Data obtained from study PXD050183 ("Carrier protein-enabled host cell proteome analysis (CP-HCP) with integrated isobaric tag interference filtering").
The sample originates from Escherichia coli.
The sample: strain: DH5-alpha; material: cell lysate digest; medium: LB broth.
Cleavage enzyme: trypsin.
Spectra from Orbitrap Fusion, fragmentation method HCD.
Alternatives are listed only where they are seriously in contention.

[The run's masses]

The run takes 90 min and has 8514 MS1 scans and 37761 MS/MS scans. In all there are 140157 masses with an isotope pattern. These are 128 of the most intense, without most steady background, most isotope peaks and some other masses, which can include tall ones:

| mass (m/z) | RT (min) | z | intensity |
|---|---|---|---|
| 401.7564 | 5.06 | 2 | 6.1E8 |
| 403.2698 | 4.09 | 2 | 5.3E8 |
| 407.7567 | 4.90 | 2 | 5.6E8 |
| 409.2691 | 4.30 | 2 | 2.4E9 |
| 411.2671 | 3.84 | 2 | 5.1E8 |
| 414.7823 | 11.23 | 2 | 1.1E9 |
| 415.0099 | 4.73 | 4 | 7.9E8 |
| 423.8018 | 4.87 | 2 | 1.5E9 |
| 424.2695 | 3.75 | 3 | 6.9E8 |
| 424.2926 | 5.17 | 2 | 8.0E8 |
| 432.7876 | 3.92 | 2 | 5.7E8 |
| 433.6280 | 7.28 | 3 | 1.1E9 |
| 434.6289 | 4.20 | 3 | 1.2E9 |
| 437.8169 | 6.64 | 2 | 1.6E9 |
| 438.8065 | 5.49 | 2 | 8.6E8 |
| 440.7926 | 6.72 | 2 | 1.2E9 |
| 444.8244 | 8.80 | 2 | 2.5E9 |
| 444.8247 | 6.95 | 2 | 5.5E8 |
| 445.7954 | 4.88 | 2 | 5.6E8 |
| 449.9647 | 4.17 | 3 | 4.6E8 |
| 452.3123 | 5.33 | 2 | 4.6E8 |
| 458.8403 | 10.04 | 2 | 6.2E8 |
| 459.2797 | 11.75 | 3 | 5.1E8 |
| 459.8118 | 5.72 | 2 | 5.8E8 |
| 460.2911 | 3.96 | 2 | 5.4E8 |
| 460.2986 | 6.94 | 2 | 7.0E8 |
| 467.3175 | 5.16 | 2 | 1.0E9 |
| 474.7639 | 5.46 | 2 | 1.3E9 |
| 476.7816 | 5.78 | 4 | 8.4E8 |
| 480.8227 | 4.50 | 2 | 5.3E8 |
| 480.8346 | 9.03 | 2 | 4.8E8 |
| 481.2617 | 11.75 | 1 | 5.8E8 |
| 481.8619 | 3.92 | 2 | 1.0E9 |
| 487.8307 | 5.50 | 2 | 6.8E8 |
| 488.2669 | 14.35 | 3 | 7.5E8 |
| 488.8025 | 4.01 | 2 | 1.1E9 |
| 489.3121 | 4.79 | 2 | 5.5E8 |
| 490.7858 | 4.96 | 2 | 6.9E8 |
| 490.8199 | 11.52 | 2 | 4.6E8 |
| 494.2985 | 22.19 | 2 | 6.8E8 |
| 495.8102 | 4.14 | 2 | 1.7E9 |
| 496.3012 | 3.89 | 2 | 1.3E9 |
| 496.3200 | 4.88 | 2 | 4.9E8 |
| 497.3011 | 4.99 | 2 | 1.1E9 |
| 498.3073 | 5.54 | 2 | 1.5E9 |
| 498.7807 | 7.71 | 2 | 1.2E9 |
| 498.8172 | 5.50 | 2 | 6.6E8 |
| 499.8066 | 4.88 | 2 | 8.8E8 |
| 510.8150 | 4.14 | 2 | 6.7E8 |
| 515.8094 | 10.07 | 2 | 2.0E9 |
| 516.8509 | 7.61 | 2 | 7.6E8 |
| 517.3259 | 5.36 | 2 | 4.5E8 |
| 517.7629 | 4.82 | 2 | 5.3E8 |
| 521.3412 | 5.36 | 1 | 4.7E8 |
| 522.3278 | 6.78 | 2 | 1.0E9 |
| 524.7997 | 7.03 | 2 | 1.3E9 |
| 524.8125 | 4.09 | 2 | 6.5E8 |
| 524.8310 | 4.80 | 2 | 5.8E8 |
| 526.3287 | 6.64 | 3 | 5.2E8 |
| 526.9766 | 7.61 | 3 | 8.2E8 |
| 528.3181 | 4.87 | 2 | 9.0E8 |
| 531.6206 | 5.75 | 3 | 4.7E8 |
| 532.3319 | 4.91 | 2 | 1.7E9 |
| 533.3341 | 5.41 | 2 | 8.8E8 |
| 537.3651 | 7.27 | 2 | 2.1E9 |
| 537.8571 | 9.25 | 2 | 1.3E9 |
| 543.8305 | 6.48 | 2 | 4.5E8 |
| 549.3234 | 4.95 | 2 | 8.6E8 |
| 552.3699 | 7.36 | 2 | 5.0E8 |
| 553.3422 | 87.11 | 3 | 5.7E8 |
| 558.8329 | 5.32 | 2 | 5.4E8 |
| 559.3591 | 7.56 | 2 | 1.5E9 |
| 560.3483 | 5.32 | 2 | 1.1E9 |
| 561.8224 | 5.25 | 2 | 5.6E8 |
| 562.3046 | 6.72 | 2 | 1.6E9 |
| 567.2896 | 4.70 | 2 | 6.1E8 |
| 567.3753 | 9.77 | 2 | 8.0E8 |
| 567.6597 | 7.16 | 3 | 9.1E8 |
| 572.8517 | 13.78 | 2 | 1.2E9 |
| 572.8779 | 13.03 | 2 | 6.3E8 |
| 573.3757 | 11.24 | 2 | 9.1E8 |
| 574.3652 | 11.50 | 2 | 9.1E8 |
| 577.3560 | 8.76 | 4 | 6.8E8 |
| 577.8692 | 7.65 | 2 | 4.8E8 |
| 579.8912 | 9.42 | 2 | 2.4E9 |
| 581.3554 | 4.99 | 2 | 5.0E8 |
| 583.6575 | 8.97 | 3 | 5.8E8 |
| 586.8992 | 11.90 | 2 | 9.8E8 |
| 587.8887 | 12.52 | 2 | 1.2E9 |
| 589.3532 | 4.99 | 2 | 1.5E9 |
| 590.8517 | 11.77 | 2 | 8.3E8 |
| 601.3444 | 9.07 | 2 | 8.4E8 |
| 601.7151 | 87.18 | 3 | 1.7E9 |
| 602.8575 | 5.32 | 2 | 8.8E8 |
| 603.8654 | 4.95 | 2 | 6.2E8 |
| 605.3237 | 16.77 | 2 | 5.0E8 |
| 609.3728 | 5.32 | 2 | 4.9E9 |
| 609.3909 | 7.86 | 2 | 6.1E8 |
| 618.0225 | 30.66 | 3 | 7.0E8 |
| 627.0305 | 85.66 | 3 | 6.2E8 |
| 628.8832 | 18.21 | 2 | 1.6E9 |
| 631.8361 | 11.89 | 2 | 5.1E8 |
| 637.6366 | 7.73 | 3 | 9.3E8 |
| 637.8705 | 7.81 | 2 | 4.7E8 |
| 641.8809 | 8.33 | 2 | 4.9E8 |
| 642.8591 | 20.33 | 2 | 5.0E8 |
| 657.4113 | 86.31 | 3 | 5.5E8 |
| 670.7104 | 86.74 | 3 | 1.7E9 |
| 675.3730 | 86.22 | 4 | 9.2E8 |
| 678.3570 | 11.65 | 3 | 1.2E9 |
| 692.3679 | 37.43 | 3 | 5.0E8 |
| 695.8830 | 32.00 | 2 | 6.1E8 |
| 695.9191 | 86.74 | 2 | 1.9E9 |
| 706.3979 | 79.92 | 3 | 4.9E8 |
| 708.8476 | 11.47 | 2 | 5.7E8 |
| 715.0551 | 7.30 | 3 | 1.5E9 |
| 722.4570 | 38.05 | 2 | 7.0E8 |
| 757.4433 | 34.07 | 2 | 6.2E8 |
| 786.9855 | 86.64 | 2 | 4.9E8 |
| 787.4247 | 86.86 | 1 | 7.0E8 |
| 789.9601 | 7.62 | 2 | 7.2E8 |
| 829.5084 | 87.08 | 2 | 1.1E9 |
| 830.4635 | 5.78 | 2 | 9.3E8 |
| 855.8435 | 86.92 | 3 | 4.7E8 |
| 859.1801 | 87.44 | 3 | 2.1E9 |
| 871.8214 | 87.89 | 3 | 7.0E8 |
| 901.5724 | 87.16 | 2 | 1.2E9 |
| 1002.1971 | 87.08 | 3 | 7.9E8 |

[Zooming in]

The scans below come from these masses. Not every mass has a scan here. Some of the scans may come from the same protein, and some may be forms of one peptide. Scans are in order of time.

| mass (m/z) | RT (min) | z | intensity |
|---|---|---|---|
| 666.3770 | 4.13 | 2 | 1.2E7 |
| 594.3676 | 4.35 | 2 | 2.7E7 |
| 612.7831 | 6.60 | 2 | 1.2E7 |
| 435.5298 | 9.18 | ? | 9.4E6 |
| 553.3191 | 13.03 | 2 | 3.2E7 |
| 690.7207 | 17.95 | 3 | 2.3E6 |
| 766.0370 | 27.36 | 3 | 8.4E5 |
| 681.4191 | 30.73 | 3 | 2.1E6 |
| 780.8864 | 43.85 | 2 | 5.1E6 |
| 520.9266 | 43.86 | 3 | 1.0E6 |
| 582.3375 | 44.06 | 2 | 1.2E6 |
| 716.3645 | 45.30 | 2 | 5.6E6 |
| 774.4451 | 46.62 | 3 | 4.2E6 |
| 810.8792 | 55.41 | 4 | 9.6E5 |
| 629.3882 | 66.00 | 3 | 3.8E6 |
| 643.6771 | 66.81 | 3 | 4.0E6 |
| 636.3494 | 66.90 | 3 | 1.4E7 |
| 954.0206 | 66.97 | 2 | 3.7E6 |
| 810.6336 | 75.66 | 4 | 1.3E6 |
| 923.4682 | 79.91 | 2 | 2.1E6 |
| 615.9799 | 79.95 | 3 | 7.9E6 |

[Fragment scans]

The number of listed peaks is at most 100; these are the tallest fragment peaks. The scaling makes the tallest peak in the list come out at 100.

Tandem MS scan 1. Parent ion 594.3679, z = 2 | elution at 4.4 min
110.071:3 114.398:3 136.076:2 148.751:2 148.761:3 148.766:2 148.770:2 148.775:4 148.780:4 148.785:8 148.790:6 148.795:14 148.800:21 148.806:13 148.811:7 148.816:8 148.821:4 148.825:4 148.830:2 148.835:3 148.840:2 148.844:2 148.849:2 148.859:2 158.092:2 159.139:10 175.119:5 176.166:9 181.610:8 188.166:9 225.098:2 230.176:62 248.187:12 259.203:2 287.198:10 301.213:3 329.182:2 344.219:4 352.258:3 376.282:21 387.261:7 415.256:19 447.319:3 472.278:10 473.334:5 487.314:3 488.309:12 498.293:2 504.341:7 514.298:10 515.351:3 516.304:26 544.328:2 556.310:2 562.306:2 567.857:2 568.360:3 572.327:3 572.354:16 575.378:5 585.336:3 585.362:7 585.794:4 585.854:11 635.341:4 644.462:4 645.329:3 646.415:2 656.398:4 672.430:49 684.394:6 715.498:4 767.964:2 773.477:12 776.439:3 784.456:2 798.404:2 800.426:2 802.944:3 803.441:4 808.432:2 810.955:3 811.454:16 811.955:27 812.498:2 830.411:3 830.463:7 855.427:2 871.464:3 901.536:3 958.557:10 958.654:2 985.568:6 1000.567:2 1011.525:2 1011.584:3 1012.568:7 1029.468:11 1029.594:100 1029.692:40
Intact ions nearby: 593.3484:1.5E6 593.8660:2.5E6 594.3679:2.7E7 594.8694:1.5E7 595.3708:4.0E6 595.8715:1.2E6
Labelled peaks:
a1	259.203
b1	287.198
y1	376.282
a2	387.261
b2	415.256
y2-NH3	487.314
a3	488.309
b3-H2O	498.293
y2	504.341
b3	516.304
y3	575.378
precursor-H2O²⁺	585.362
precursor-NH3²⁺	585.854
a5	656.398
y4	672.430
b5	684.394
y5	773.477
y6	901.536
Matches:
  (tmt)-GQTPAQK(tmt) (99%)

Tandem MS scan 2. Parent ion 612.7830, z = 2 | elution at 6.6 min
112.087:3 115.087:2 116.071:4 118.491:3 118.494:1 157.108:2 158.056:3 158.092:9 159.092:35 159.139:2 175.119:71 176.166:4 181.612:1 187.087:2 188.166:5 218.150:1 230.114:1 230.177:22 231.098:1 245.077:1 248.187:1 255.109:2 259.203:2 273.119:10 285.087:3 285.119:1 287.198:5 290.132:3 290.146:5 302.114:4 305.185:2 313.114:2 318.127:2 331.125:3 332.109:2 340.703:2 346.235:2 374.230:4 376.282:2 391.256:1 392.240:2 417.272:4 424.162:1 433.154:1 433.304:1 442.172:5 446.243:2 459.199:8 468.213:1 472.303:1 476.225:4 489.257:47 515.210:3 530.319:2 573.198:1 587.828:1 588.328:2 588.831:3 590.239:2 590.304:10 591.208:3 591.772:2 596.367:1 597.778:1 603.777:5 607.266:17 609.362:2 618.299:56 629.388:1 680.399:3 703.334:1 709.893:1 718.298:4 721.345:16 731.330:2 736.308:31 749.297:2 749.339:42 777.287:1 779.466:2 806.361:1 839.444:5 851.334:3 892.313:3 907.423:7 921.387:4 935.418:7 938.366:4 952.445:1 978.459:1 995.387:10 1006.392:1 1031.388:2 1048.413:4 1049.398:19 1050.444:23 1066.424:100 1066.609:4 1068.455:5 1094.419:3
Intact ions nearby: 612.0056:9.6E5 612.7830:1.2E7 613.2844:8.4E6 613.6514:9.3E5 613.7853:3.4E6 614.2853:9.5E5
Labelled peaks:
imm R-NH3	112.087
y1-H2O	157.108
y1-NH3	158.092
imm W	159.092
y1	175.119
int(DE)	245.077
y2-NH3	273.119
int(MW-CO)	290.132
y2	290.146
int(WD)	302.114
int(MW)	318.127
int(SDE)	332.109
int(MWD)	433.154
y3-NH3	459.199
y3	476.225
y4-NH3	590.239
precursor-H2O²⁺	603.777
y4	607.266
b4	618.299
y5-H2O	718.298
b5-H2O	731.330
y5	736.308
b5	749.339
y6	851.334
a6	907.423
b6	935.418
y7	938.366
b7	1050.444
Matches:
  (tmt)-GSDEMWDR (99%)

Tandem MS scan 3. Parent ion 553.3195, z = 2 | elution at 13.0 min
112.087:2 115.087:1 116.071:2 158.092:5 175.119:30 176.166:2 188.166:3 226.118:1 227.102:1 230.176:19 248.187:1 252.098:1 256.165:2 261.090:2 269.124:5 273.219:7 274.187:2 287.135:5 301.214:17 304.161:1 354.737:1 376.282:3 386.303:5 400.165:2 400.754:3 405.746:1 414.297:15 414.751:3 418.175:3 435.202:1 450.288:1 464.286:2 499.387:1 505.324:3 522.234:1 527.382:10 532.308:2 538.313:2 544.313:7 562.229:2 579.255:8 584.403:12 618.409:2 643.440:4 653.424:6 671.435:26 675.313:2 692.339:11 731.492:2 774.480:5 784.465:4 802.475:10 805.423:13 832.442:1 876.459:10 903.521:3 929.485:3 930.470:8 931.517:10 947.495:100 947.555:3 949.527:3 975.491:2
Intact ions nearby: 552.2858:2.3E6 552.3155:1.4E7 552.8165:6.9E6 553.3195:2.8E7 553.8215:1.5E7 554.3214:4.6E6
Labelled peaks:
imm R-NH3	112.087
y1-NH3	158.092
y1	175.119
int(ME)	261.090
y2-NH3	287.135
y2	304.161
y3-NH3	418.175
y3	435.202
y4	522.234
precursor-H2O²⁺	544.313
y5-NH3	562.229
y5	579.255
b4	584.403
b5-H2O	653.424
b5	671.435
y6-NH3	675.313
y6	692.339
a6	774.480
b6-H2O	784.465
b6	802.475
y7	805.423
a7	903.521
b7	931.517
Matches:
  (tmt)-AILGSMER (99%)

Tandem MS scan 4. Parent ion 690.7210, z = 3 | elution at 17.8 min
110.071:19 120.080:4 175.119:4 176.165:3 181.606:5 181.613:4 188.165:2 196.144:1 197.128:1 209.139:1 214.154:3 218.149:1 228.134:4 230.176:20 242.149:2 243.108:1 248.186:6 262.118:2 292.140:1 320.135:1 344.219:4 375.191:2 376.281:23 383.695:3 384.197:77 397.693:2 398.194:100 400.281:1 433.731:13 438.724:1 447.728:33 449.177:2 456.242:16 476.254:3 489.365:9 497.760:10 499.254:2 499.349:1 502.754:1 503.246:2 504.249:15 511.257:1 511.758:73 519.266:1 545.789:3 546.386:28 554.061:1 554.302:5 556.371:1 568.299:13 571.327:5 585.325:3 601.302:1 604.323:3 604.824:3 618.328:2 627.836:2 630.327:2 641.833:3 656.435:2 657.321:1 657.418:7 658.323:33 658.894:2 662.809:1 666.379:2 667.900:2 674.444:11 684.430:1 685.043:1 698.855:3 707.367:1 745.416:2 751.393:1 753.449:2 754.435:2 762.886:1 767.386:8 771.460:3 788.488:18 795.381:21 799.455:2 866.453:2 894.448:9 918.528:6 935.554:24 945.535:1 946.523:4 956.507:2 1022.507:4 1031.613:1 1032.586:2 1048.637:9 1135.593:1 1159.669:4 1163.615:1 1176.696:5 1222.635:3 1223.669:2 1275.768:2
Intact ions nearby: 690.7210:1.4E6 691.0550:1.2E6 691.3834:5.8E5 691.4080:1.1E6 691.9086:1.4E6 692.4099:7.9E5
Labelled peaks:
imm H	110.071
imm F	120.080
int(QI-CO)	214.154
int(VQ)	228.134
int(QI)	242.149
int(NQ)	243.108
int(FN)	262.118
int(PGH)	292.140
b1	344.219
y1	376.281
b5²⁺	398.194
b6-H2O²⁺	438.724
b6²⁺	447.728
a2	476.254
y2	489.365
b7-H2O²⁺	502.754
b7-NH3²⁺	503.246
b2	504.249
b7²⁺	511.758
int(PGHVQ)	519.266
y3	546.386
b8²⁺	568.299
b3	601.302
a4	630.327
b9²⁺	641.833
y4-H2O	656.435
y4-NH3	657.418
b4	658.323
y4	674.444
precursor-NH3³⁺	685.043
b10²⁺	698.855
b11²⁺	762.886
a5	767.386
y5-NH3	771.460
y5	788.488
b5	795.381
a6	866.453
b6	894.448
y6-NH3	918.528
y6	935.554
b7	1022.507
y7-NH3	1031.613
y7	1048.637
b8	1135.593
y8-NH3	1159.669
y8	1176.696
y9	1275.768
Matches:
  (tmt)-NC(cam)PGHVQIFNQGLK(tmt) (99%)

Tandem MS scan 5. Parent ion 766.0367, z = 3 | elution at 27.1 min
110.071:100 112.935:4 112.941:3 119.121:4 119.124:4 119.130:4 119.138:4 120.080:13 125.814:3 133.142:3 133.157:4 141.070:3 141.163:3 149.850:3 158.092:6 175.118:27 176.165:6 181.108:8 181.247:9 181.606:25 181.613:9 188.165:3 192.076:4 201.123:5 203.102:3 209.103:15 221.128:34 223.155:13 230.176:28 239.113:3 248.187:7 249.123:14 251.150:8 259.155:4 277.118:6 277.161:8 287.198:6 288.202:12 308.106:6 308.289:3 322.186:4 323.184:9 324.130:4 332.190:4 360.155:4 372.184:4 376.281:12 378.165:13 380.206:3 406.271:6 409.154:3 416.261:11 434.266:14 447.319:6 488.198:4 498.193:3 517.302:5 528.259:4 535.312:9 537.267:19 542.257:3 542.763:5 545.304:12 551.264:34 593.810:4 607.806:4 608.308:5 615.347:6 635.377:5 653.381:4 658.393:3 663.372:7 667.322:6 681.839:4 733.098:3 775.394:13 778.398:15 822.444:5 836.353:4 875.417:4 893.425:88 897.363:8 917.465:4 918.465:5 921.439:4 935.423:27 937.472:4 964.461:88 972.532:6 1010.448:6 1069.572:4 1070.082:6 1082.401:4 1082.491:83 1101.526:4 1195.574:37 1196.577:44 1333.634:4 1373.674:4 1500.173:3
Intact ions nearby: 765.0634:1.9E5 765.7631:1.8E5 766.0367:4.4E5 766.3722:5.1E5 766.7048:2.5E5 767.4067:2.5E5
Labelled peaks:
imm H	110.071
imm F	120.080
y1-NH3	158.092
y1	175.118
int(AH-CO)	181.108
int(AH)	209.103
int(FT-CO)	221.128
int(HI-CO)	223.155
int(FT)	249.123
int(HI)	251.150
y2	288.202
int(FC(cam))	308.106
int(AHI)	322.186
int(DAH)	324.130
a2	406.271
int(FC(cam)T)	409.154
y3	416.261
b2	434.266
int(TEEQ)	488.198
b3-H2O	517.302
b3	535.312
b8-H2O²⁺	542.257
y4	545.304
b8²⁺	551.264
b9²⁺	607.806
b9²⁺ 13C	608.308
a4	635.377
b4	663.372
y6	775.394
b5	778.398
b6-H2O	875.417
b6	893.425
y7	935.423
b7	964.461
y8	1082.491
b8	1101.526
y9	1195.574
b9-H2O	1196.577
Matches:
  (tmt)-GFTQDDAHIFC(cam)TEEQIR (99%)

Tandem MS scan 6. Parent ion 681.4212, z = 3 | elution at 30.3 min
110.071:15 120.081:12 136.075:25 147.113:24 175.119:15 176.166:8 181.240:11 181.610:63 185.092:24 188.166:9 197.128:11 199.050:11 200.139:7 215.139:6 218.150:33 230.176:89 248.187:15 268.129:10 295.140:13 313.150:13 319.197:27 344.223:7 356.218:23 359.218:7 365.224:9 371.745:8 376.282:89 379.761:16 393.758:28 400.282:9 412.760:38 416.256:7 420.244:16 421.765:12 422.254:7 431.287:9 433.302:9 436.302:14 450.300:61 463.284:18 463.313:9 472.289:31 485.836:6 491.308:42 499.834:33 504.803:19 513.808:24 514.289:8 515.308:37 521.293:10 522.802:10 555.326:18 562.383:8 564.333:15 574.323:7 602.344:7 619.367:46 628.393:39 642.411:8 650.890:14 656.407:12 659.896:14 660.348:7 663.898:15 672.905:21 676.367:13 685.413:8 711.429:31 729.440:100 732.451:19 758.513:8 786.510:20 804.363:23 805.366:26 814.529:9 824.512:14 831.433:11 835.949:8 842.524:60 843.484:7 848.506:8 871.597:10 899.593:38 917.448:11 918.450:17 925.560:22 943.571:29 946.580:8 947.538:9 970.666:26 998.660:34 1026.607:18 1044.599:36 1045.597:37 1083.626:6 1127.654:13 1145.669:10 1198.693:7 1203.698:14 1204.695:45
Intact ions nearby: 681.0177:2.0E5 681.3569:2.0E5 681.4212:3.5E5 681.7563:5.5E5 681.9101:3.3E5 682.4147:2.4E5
Labelled peaks:
b4²⁺	344.223
y1	376.282
b5²⁺	393.758
b6²⁺	450.300
y2	491.308
b7²⁺	499.834
y7-NH3²⁺	514.289
y7²⁺	522.802
y3-NH3	602.344
y3	619.367
y4	732.451
a5	758.513
b5	786.510
y5-NH3	843.484
a6	871.597
b6	899.593
y6	947.538
a7	970.666
b7	998.660
y7	1044.599
y7 13C	1045.597
Matches:
  (tmt)-RVTTVLVPSQLQDK(tmt) (99%)

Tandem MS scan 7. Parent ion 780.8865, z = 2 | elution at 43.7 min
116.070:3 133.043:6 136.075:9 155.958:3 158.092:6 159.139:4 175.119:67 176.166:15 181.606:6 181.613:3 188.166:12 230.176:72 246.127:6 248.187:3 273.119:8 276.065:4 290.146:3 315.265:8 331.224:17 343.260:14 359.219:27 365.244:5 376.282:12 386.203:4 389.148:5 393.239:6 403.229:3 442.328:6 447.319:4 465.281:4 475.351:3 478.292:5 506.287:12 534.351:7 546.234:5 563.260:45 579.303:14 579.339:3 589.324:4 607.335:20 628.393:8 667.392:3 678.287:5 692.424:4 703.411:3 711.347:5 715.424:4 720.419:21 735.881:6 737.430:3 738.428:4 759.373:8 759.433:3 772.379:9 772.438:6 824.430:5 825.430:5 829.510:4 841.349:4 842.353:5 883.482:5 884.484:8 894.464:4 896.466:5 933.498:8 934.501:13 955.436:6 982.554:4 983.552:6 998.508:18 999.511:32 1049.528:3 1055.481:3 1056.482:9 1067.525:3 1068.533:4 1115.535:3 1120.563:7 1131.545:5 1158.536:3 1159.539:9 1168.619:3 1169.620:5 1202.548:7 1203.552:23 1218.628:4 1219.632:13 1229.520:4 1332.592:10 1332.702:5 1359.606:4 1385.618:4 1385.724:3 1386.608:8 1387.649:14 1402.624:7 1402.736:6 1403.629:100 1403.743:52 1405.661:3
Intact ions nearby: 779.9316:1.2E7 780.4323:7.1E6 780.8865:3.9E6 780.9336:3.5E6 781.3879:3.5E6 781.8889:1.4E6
Labelled peaks:
imm C(cam)	133.043
imm Y	136.075
y1-NH3	158.092
y1	175.119
y2-NH3	273.119
y2	290.146
y3-NH3	386.203
int(DC(cam)L)	389.148
y3	403.229
a2	478.292
b2	506.287
y4-NH3	546.234
y4	563.260
a3	579.339
b3-H2O	589.324
b3	607.335
y5	678.287
b4	720.419
y6	841.349
b5	883.482
b6	998.508
y8	1055.481
b7	1158.536
y9	1202.548
Matches:
  (tmt)-EFTLYDC(cam)LDR (99%)

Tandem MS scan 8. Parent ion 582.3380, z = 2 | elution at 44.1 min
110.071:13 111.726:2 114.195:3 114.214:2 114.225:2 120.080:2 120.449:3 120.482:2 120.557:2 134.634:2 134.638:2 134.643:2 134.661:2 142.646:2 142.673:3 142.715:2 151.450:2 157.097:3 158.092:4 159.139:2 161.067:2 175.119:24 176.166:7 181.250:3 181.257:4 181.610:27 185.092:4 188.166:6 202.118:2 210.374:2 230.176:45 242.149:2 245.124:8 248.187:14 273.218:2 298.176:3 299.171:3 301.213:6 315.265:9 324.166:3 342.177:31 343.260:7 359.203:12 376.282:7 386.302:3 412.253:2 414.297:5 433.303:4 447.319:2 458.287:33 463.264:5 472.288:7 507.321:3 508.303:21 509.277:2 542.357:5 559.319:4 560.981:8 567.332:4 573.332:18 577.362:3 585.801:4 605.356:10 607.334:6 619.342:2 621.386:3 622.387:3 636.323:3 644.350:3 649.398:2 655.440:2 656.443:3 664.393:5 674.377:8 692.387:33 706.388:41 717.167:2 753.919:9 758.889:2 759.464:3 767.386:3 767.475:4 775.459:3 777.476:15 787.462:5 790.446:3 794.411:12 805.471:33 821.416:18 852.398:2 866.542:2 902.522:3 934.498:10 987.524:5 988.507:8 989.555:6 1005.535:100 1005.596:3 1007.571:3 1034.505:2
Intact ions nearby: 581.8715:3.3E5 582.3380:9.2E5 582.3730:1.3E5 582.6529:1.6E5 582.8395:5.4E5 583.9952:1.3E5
Labelled peaks:
imm F	120.080
y1-NH3	158.092
y1	175.119
y2-NH3	245.124
int(SLP)	298.176
a1	315.265
y3-NH3	342.177
b1	343.260
y3	359.203
b2	458.287
y4	472.288
y5	559.319
precursor-H2O²⁺	573.332
a3	577.362
b3	605.356
a4	664.393
b4-H2O	674.377
b4	692.387
y6	706.388
a5	777.476
b5-H2O	787.462
b5	805.471
y7	821.416
b6	902.522
b7	989.555
Matches:
  (tmt)-LDFSLPSR (99%)

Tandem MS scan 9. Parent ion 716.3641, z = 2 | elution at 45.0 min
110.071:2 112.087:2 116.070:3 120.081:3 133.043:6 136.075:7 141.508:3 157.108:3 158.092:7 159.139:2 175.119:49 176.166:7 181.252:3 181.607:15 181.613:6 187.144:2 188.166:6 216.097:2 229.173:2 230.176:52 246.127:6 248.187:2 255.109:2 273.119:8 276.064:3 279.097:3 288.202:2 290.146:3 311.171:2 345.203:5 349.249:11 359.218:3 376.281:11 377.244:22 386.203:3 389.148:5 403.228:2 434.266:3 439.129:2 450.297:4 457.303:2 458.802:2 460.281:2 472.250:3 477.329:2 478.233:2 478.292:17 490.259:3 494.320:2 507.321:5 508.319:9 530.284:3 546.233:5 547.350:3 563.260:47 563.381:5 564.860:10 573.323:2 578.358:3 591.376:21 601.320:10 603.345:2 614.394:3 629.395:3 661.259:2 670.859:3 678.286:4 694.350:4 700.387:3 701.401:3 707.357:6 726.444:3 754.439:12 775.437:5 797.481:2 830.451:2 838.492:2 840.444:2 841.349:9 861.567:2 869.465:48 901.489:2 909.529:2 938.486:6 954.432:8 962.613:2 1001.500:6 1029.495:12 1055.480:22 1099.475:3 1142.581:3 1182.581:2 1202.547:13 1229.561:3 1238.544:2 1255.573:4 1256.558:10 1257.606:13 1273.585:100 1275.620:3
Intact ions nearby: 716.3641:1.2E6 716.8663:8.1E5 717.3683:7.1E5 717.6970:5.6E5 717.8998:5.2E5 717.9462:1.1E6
Relative to scan 7, this peptide measures about 129.04 Da lighter. Recurring here: scan 7's y1, y2, y3, y4, y5, y6 and y8. Shifted by that mass: that scan's b2 to 377.244 (b1 here), b3 to 478.292 (b2 here), b4 to 591.376 (b3 here), b5 to 754.439 (b4 here), b6 to 869.465 (b5 here).
Labelled peaks:
imm R-NH3	112.087
imm F	120.081
imm C(cam)	133.043
imm Y	136.075
y1-H2O	157.108
y1-NH3	158.092
y1	175.119
y2-NH3	273.119
int(DC(cam))	276.064
int(YD)	279.097
y2	290.146
a1	349.249
b1	377.244
y3-NH3	386.203
int(DC(cam)L)	389.148
y3	403.228
int(YDC(cam))	439.129
a2	450.297
b2-H2O	460.281
b2	478.292
y4-NH3	546.233
y4	563.260
a3	563.381
b3	591.376
y5-NH3	661.259
y5	678.286
precursor-H2O²⁺	707.357
a4	726.444
b4	754.439
y6	841.349
b5	869.465
y7	954.432
a6	1001.500
b6	1029.495
y8	1055.480
b7	1142.581
b8	1257.606
Matches:
  (tmt)-FTLYDC(cam)LDR (99%)

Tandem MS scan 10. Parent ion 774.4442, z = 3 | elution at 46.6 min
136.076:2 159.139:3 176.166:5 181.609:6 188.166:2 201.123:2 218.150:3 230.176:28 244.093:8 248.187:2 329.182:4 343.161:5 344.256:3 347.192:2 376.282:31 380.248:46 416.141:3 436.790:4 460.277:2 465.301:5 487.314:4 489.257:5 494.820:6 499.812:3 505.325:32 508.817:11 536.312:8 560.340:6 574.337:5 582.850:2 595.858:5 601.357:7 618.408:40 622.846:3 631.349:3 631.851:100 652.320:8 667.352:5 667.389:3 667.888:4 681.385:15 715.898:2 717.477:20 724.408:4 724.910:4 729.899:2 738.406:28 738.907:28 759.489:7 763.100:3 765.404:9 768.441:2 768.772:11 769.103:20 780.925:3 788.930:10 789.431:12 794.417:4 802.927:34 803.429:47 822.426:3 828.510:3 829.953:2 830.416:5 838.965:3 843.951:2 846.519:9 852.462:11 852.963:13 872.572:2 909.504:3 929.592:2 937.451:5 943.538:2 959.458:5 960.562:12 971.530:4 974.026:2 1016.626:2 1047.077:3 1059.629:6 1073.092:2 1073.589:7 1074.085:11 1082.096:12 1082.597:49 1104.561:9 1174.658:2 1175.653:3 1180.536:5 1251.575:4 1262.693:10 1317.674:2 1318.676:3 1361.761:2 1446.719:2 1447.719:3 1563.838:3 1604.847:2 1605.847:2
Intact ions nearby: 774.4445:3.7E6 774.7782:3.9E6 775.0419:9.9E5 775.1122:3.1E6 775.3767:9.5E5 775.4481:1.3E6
Labelled peaks:
y1	376.282
b3²⁺	380.248
b4²⁺	436.790
b5²⁺	465.301
y2-H2O	487.314
b6-H2O²⁺	499.812
y2	505.325
b6²⁺	508.817
b7²⁺	574.337
y3	618.408
b8-H2O²⁺	622.846
b8²⁺	631.851
b9²⁺	681.385
y4	717.477
b10-NH3²⁺	729.899
b10²⁺	738.406
b10²⁺ 13C	738.907
b3	759.489
precursor-H2O³⁺	768.441
precursor-NH3³⁺	768.772
precursor-NH3³⁺ 13C	769.103
b11-NH3²⁺	794.417
b11²⁺	802.927
b11²⁺ 13C	803.429
y5-H2O	828.510
b12-NH3²⁺	843.951
y5	846.519
b12²⁺	852.462
b12²⁺ 13C	852.963
b4	872.572
b5	929.592
y6-NH3	943.538
y6	960.562
b6	1016.626
y7	1059.629
y8	1174.658
y8 13C	1175.653
b8	1262.693
b9	1361.761
b11	1604.847
b11 13C	1605.847
Matches:
  (tmt)-GK(tmt)DLGSMDVNEVIEK(tmt) (99%)

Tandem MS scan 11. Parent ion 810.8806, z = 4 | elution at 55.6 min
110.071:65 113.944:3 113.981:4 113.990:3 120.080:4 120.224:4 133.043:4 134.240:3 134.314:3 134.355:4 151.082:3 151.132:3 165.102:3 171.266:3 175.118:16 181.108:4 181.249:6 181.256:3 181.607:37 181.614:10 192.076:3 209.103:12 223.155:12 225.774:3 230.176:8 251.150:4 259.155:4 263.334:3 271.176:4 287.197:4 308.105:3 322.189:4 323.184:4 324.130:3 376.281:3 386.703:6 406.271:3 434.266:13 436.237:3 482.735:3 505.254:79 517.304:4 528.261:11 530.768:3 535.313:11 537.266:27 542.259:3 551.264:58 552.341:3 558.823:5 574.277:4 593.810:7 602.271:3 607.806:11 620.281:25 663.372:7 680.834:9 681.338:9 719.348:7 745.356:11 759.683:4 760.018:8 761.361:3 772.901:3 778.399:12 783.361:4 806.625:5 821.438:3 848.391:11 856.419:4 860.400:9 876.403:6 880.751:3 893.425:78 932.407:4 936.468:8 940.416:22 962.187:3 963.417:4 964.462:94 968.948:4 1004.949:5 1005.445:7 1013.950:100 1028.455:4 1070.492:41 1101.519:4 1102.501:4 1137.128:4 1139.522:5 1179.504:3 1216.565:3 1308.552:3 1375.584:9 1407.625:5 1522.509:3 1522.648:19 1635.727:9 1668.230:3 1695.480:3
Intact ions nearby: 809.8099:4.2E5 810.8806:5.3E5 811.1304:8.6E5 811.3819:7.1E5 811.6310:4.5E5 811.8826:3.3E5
Against scan 5, the neutral mass is about 944.41 Da heavier. The peaks in common include that scan's b4, b5, b6, b7, b8, b8²⁺, b9²⁺ and y1.
Labelled peaks:
imm H	110.071
imm F	120.080
imm C(cam)	133.043
y1	175.118
int(AH-CO)	181.108
int(AH)	209.103
int(HI-CO)	223.155
int(HI)	251.150
y2-NH3	271.176
int(FC(cam))	308.105
int(AHI)	322.189
int(DAH)	324.130
a2	406.271
b2	434.266
y4	505.254
b3-H2O	517.304
b3	535.313
b8-H2O²⁺	542.259
b8²⁺	551.264
b9²⁺	607.806
y5	620.281
b4	663.372
y11²⁺	680.834
b10²⁺	681.338
y6	719.348
y12²⁺	745.356
y18³⁺	759.683
y18³⁺ 13C	760.018
b11²⁺	761.361
b5	778.399
y19³⁺	783.361
precursor-NH3⁴⁺	806.625
y7	848.391
y14²⁺	860.400
b13²⁺	876.403
b6	893.425
b14-NH3²⁺	932.407
y15²⁺	940.416
y8	963.417
b7	964.462
b15²⁺	1004.949
y16-NH3²⁺	1005.445
y16²⁺	1013.950
y17²⁺	1070.492
b8	1101.519
y9-NH3	1102.501
Matches:
  (tmt)-GFTQDDAHIFC(cam)TEEQIRDEVN(deam)GC(cam)IR (99%)

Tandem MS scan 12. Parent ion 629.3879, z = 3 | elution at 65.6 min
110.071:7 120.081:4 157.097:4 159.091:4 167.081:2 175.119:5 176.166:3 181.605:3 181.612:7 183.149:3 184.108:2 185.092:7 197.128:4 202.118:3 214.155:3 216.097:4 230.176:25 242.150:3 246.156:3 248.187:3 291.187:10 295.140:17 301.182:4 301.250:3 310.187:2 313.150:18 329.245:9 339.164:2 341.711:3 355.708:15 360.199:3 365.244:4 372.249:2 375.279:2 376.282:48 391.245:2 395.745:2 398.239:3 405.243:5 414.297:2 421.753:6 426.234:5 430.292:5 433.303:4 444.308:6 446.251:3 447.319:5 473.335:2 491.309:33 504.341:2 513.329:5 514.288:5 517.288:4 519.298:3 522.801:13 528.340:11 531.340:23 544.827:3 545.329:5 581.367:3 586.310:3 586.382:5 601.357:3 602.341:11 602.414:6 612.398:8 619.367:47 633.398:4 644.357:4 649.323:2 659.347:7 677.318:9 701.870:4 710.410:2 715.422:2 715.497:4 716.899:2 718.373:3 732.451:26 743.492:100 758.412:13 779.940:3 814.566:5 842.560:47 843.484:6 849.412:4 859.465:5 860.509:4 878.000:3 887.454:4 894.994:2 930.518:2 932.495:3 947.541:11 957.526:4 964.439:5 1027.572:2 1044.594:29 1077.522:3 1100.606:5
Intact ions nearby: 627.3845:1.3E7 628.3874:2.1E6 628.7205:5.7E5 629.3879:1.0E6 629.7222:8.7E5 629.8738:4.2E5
Relative to scan 6, this peptide measures about 156.10 Da lighter. Shared peaks include scan 6's y1, y2, y3, y4, y6, y7 and y7²⁺. Moved by the same mass: that scan's b6 to 743.492 (b5 here), b7 to 842.560 (b6 here).
Labelled peaks:
int(PS-CO)	157.097
int(PS-H2O)	167.081
int(PS)	185.092
int(VP)	197.128
int(QL-CO)	214.155
int(SQ)	216.097
int(QL)	242.150
y2²⁺	246.156
int(PSQ-H2O)	295.140
y3-H2O²⁺	301.182
a1	301.250
y3²⁺	310.187
int(PSQ)	313.150
b1	329.245
y1	376.282
y5-H2O²⁺	421.753
b2	430.292
y2	491.309
b3-H2O	513.329
y7-NH3²⁺	514.288
y7²⁺	522.801
b3	531.340
y3-H2O	601.357
y3-NH3	602.341
b4-H2O	612.398
y3	619.367
y4-NH3	715.422
a5	715.497
y4	732.451
b5	743.492
a6	814.566
b6	842.560
y5-NH3	843.484
y5	860.509
y6-NH3	930.518
y6	947.541
y7-NH3	1027.572
y7	1044.594
Matches:
  (tmt)-VTTVLVPSQLQDK(tmt) (99%)

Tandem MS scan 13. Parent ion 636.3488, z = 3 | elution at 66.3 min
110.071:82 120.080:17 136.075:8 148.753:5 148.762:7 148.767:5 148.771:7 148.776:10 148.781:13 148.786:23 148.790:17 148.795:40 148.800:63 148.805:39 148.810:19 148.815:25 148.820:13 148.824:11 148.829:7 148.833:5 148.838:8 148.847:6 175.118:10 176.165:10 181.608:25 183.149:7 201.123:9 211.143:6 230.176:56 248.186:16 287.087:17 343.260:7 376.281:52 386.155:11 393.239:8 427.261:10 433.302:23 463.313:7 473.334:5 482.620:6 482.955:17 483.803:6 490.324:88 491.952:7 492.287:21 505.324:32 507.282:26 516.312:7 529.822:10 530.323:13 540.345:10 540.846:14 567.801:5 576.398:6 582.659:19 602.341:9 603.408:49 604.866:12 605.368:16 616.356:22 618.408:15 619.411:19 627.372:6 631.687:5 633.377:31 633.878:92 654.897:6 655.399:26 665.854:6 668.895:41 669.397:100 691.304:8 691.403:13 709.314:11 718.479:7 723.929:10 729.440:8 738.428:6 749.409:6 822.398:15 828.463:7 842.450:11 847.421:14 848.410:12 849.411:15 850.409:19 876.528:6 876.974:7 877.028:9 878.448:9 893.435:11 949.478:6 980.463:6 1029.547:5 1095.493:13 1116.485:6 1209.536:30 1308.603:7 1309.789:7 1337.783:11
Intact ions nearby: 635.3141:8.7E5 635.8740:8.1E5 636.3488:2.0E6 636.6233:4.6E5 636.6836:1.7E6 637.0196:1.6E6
Relative to scan 10, the neutral mass is about 414.29 Da lighter. Recurring here: scan 10's y1, y2 and y3. Shifted by that mass: that scan's b6 to 602.341 (b4 here), b8 to 848.410 (b6 here).
Labelled peaks:
y1	376.281
y2	505.324
y7²⁺	530.323
b4	602.341
y3	618.408
b6	848.410
Matches:
  (tmt)-DLGSMDVNEVIEK(tmt) (90%)

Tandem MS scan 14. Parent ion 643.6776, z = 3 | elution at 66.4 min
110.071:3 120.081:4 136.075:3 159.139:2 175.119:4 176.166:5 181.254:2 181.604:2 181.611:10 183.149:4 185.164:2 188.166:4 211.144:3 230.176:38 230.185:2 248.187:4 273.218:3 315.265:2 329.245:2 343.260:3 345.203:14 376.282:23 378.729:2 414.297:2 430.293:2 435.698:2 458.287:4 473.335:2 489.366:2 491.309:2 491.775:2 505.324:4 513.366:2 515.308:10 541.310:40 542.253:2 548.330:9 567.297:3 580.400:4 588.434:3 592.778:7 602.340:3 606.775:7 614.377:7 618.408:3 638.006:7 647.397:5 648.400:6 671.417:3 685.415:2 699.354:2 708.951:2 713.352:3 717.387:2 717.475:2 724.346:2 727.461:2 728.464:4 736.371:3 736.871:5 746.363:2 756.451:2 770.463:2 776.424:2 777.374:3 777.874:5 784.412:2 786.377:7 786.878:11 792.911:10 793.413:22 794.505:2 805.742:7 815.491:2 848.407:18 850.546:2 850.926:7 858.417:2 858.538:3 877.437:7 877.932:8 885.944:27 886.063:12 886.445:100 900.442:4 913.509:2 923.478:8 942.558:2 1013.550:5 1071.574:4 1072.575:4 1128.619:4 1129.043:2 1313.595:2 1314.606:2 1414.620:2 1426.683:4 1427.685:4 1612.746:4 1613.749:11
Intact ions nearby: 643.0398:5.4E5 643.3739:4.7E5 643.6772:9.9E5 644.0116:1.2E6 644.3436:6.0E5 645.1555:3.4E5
Against scan 13, this peptide measures about 21.99 Da heavier. The peaks in common include scan 13's b4, b6, y1, y2 and y3. Shifted by that mass, divided by the ion's charge: that scan's y7²⁺ to 541.310.
Labelled peaks:
b1	345.203
y1	376.282
a2	430.293
b2	458.287
y6²⁺	491.775
y2	505.324
b3	515.308
y7²⁺	541.310
b4	602.340
y3	618.408
precursor-NH3³⁺	638.006
y10-NH3²⁺	699.354
y4	717.475
y11²⁺	736.371
y11²⁺ 13C	736.871
y12-NH3²⁺	784.412
y12²⁺	792.911
b6	848.407
Matches:
  (tmt)-DLGSMDVNEVIEK(tmt) with a sodium ion in place of a proton (+21.982 Da) (unlocalised) (90%)

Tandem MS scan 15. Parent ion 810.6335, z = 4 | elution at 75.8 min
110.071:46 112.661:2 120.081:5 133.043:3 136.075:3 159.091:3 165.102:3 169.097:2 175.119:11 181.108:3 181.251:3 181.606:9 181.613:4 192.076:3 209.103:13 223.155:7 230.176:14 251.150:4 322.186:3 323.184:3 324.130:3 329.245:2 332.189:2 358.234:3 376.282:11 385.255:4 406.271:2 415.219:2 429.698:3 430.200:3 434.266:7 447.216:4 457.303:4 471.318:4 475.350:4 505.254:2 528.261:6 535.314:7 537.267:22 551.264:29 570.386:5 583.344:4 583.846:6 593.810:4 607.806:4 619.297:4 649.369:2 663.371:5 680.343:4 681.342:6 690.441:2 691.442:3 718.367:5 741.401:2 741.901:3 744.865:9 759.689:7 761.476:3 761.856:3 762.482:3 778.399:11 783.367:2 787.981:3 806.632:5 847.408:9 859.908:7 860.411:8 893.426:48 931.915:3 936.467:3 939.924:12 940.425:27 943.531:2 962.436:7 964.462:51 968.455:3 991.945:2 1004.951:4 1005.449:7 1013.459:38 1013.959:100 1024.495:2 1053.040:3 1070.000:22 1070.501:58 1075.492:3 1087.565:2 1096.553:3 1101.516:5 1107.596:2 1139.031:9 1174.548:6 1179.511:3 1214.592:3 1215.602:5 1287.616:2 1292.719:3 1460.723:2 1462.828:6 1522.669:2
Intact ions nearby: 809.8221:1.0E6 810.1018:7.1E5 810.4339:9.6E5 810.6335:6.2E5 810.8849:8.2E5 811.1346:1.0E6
Relative to scan 11, the neutral mass is about 0.99 Da lighter. Recurring here: scan 11's b7, b8, b8²⁺, b9²⁺, b10²⁺, b15²⁺, y1 and y4. Shifted by that mass, divided by the ion's charge: that scan's y5 to 619.297, y6 to 718.367, y7 to 847.408, y8 to 962.436, y11²⁺ to 680.343.
Labelled peaks:
imm H	110.071
imm F	120.081
imm C(cam)	133.043
y1	175.119
int(AH-CO)	181.108
int(AH)	209.103
int(HI-CO)	223.155
int(HI)	251.150
int(AHI)	322.186
int(DAH)	324.130
a2	406.271
b2	434.266
y4	505.254
b3	535.314
b8²⁺	551.264
b9²⁺	607.806
y5	619.297
b4	663.371
y11²⁺	680.343
b10²⁺	681.342
y6	718.367
y12²⁺	744.865
b5	778.399
y7	847.408
y14²⁺	859.908
y14²⁺ 13C	860.411
b6	893.426
b14-H2O²⁺	931.915
a7	936.467
y15²⁺	939.924
y8	962.436
b7	964.462
b15²⁺	1004.951
b15²⁺ 13C	1005.449
y16²⁺	1013.459
y17²⁺	1070.000
b8	1101.516
b9	1214.592
Matches:
  (tmt)-GFTQDDAHIFC(cam)TEEQIRDEVNGC(cam)IR (99%)

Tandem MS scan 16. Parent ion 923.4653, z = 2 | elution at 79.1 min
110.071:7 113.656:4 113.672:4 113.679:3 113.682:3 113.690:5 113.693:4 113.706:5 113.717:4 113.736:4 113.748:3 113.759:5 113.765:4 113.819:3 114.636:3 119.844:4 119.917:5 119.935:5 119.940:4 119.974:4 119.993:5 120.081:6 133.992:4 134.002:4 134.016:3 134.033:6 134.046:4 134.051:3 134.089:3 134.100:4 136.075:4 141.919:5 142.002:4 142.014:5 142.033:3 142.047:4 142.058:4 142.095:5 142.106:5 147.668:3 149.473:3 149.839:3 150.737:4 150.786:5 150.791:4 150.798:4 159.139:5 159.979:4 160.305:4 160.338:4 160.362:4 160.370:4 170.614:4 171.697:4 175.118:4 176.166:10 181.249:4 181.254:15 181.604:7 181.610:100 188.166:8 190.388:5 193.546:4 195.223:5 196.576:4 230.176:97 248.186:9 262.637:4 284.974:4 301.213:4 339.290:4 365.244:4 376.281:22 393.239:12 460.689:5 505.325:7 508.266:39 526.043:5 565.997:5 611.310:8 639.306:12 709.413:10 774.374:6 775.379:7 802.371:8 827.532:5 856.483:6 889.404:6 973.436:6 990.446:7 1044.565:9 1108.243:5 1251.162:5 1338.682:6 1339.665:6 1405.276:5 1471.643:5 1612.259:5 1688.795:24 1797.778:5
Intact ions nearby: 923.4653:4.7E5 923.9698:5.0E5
Labelled peaks:
imm F	120.081
imm Y	136.075
a1	365.244
y1	376.281
b1	393.239
y2	505.325
b2	508.266
a3	611.310
b3	639.306
y4	709.413
a4	774.374
b4	802.371
y5	856.483
b5	889.404
b6	990.446
y7	1044.565
y9	1338.682
Matches:
  (tmt)-YDMYSTFGFEK(tmt) (99%)

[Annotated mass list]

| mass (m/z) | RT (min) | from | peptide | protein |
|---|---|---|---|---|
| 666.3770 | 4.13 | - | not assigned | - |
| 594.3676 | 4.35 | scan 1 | (tmt)-GQTPAQK(tmt) | lptA |
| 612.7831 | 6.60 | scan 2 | (tmt)-GSDEMWDR | thrS |
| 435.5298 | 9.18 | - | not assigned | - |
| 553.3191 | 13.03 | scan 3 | (tmt)-AILGSMER | thrS |
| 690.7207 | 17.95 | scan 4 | (tmt)-NC(cam)PGHVQIFNQGLK(tmt) | thrS |
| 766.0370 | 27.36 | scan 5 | (tmt)-GFTQDDAHIFC(cam)TEEQIR | thrS |
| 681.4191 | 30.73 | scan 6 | (tmt)-RVTTVLVPSQLQDK(tmt) | lptA |
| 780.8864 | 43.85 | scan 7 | (tmt)-EFTLYDC(cam)LDR | thrS |
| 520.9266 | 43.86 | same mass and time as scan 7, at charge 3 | (tmt)-EFTLYDC(cam)LDR | thrS |
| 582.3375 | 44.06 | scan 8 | (tmt)-LDFSLPSR | thrS |
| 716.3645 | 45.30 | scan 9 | (tmt)-FTLYDC(cam)LDR | thrS |
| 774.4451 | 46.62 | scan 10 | (tmt)-GK(tmt)DLGSMDVNEVIEK(tmt) | thrS |
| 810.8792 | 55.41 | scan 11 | (tmt)-GFTQDDAHIFC(cam)TEEQIRDEVN(deam)GC(cam)IR | thrS |
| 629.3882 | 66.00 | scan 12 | (tmt)-VTTVLVPSQLQDK(tmt) | lptA |
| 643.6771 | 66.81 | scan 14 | (tmt)-DLGSMDVNEVIEK(tmt) + a sodium ion in place of a proton (+21.982 Da) (site open) | thrS |
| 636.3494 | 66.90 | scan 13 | (tmt)-DLGSMDVNEVIEK(tmt) | thrS |
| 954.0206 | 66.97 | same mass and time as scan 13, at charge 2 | (tmt)-DLGSMDVNEVIEK(tmt) | thrS |
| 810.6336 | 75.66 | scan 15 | (tmt)-GFTQDDAHIFC(cam)TEEQIRDEVNGC(cam)IR | thrS |
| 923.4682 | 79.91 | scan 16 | (tmt)-YDMYSTFGFEK(tmt) | thrS |
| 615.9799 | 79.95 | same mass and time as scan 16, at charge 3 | (tmt)-YDMYSTFGFEK(tmt) | thrS |

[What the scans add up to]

- Scans 1, 6 and 12: 3 peptides of Lipopolysaccharide export system protein LptA (lptA, P0ADV3). These scans cover residues 159-172 and 176-182 of its 185 residues.
- Scans 2, 3, 4, 5, 7, 8, 9, 10, 11, 13, 14, 15 and 16: 11 peptides of Threonine--tRNA ligase (thrS, Q8XE27). These scans cover residues 333-346, 378-402, 405-415, 429-436, 467-476, 485-492, 513-520 and 613-627 of its 642 residues.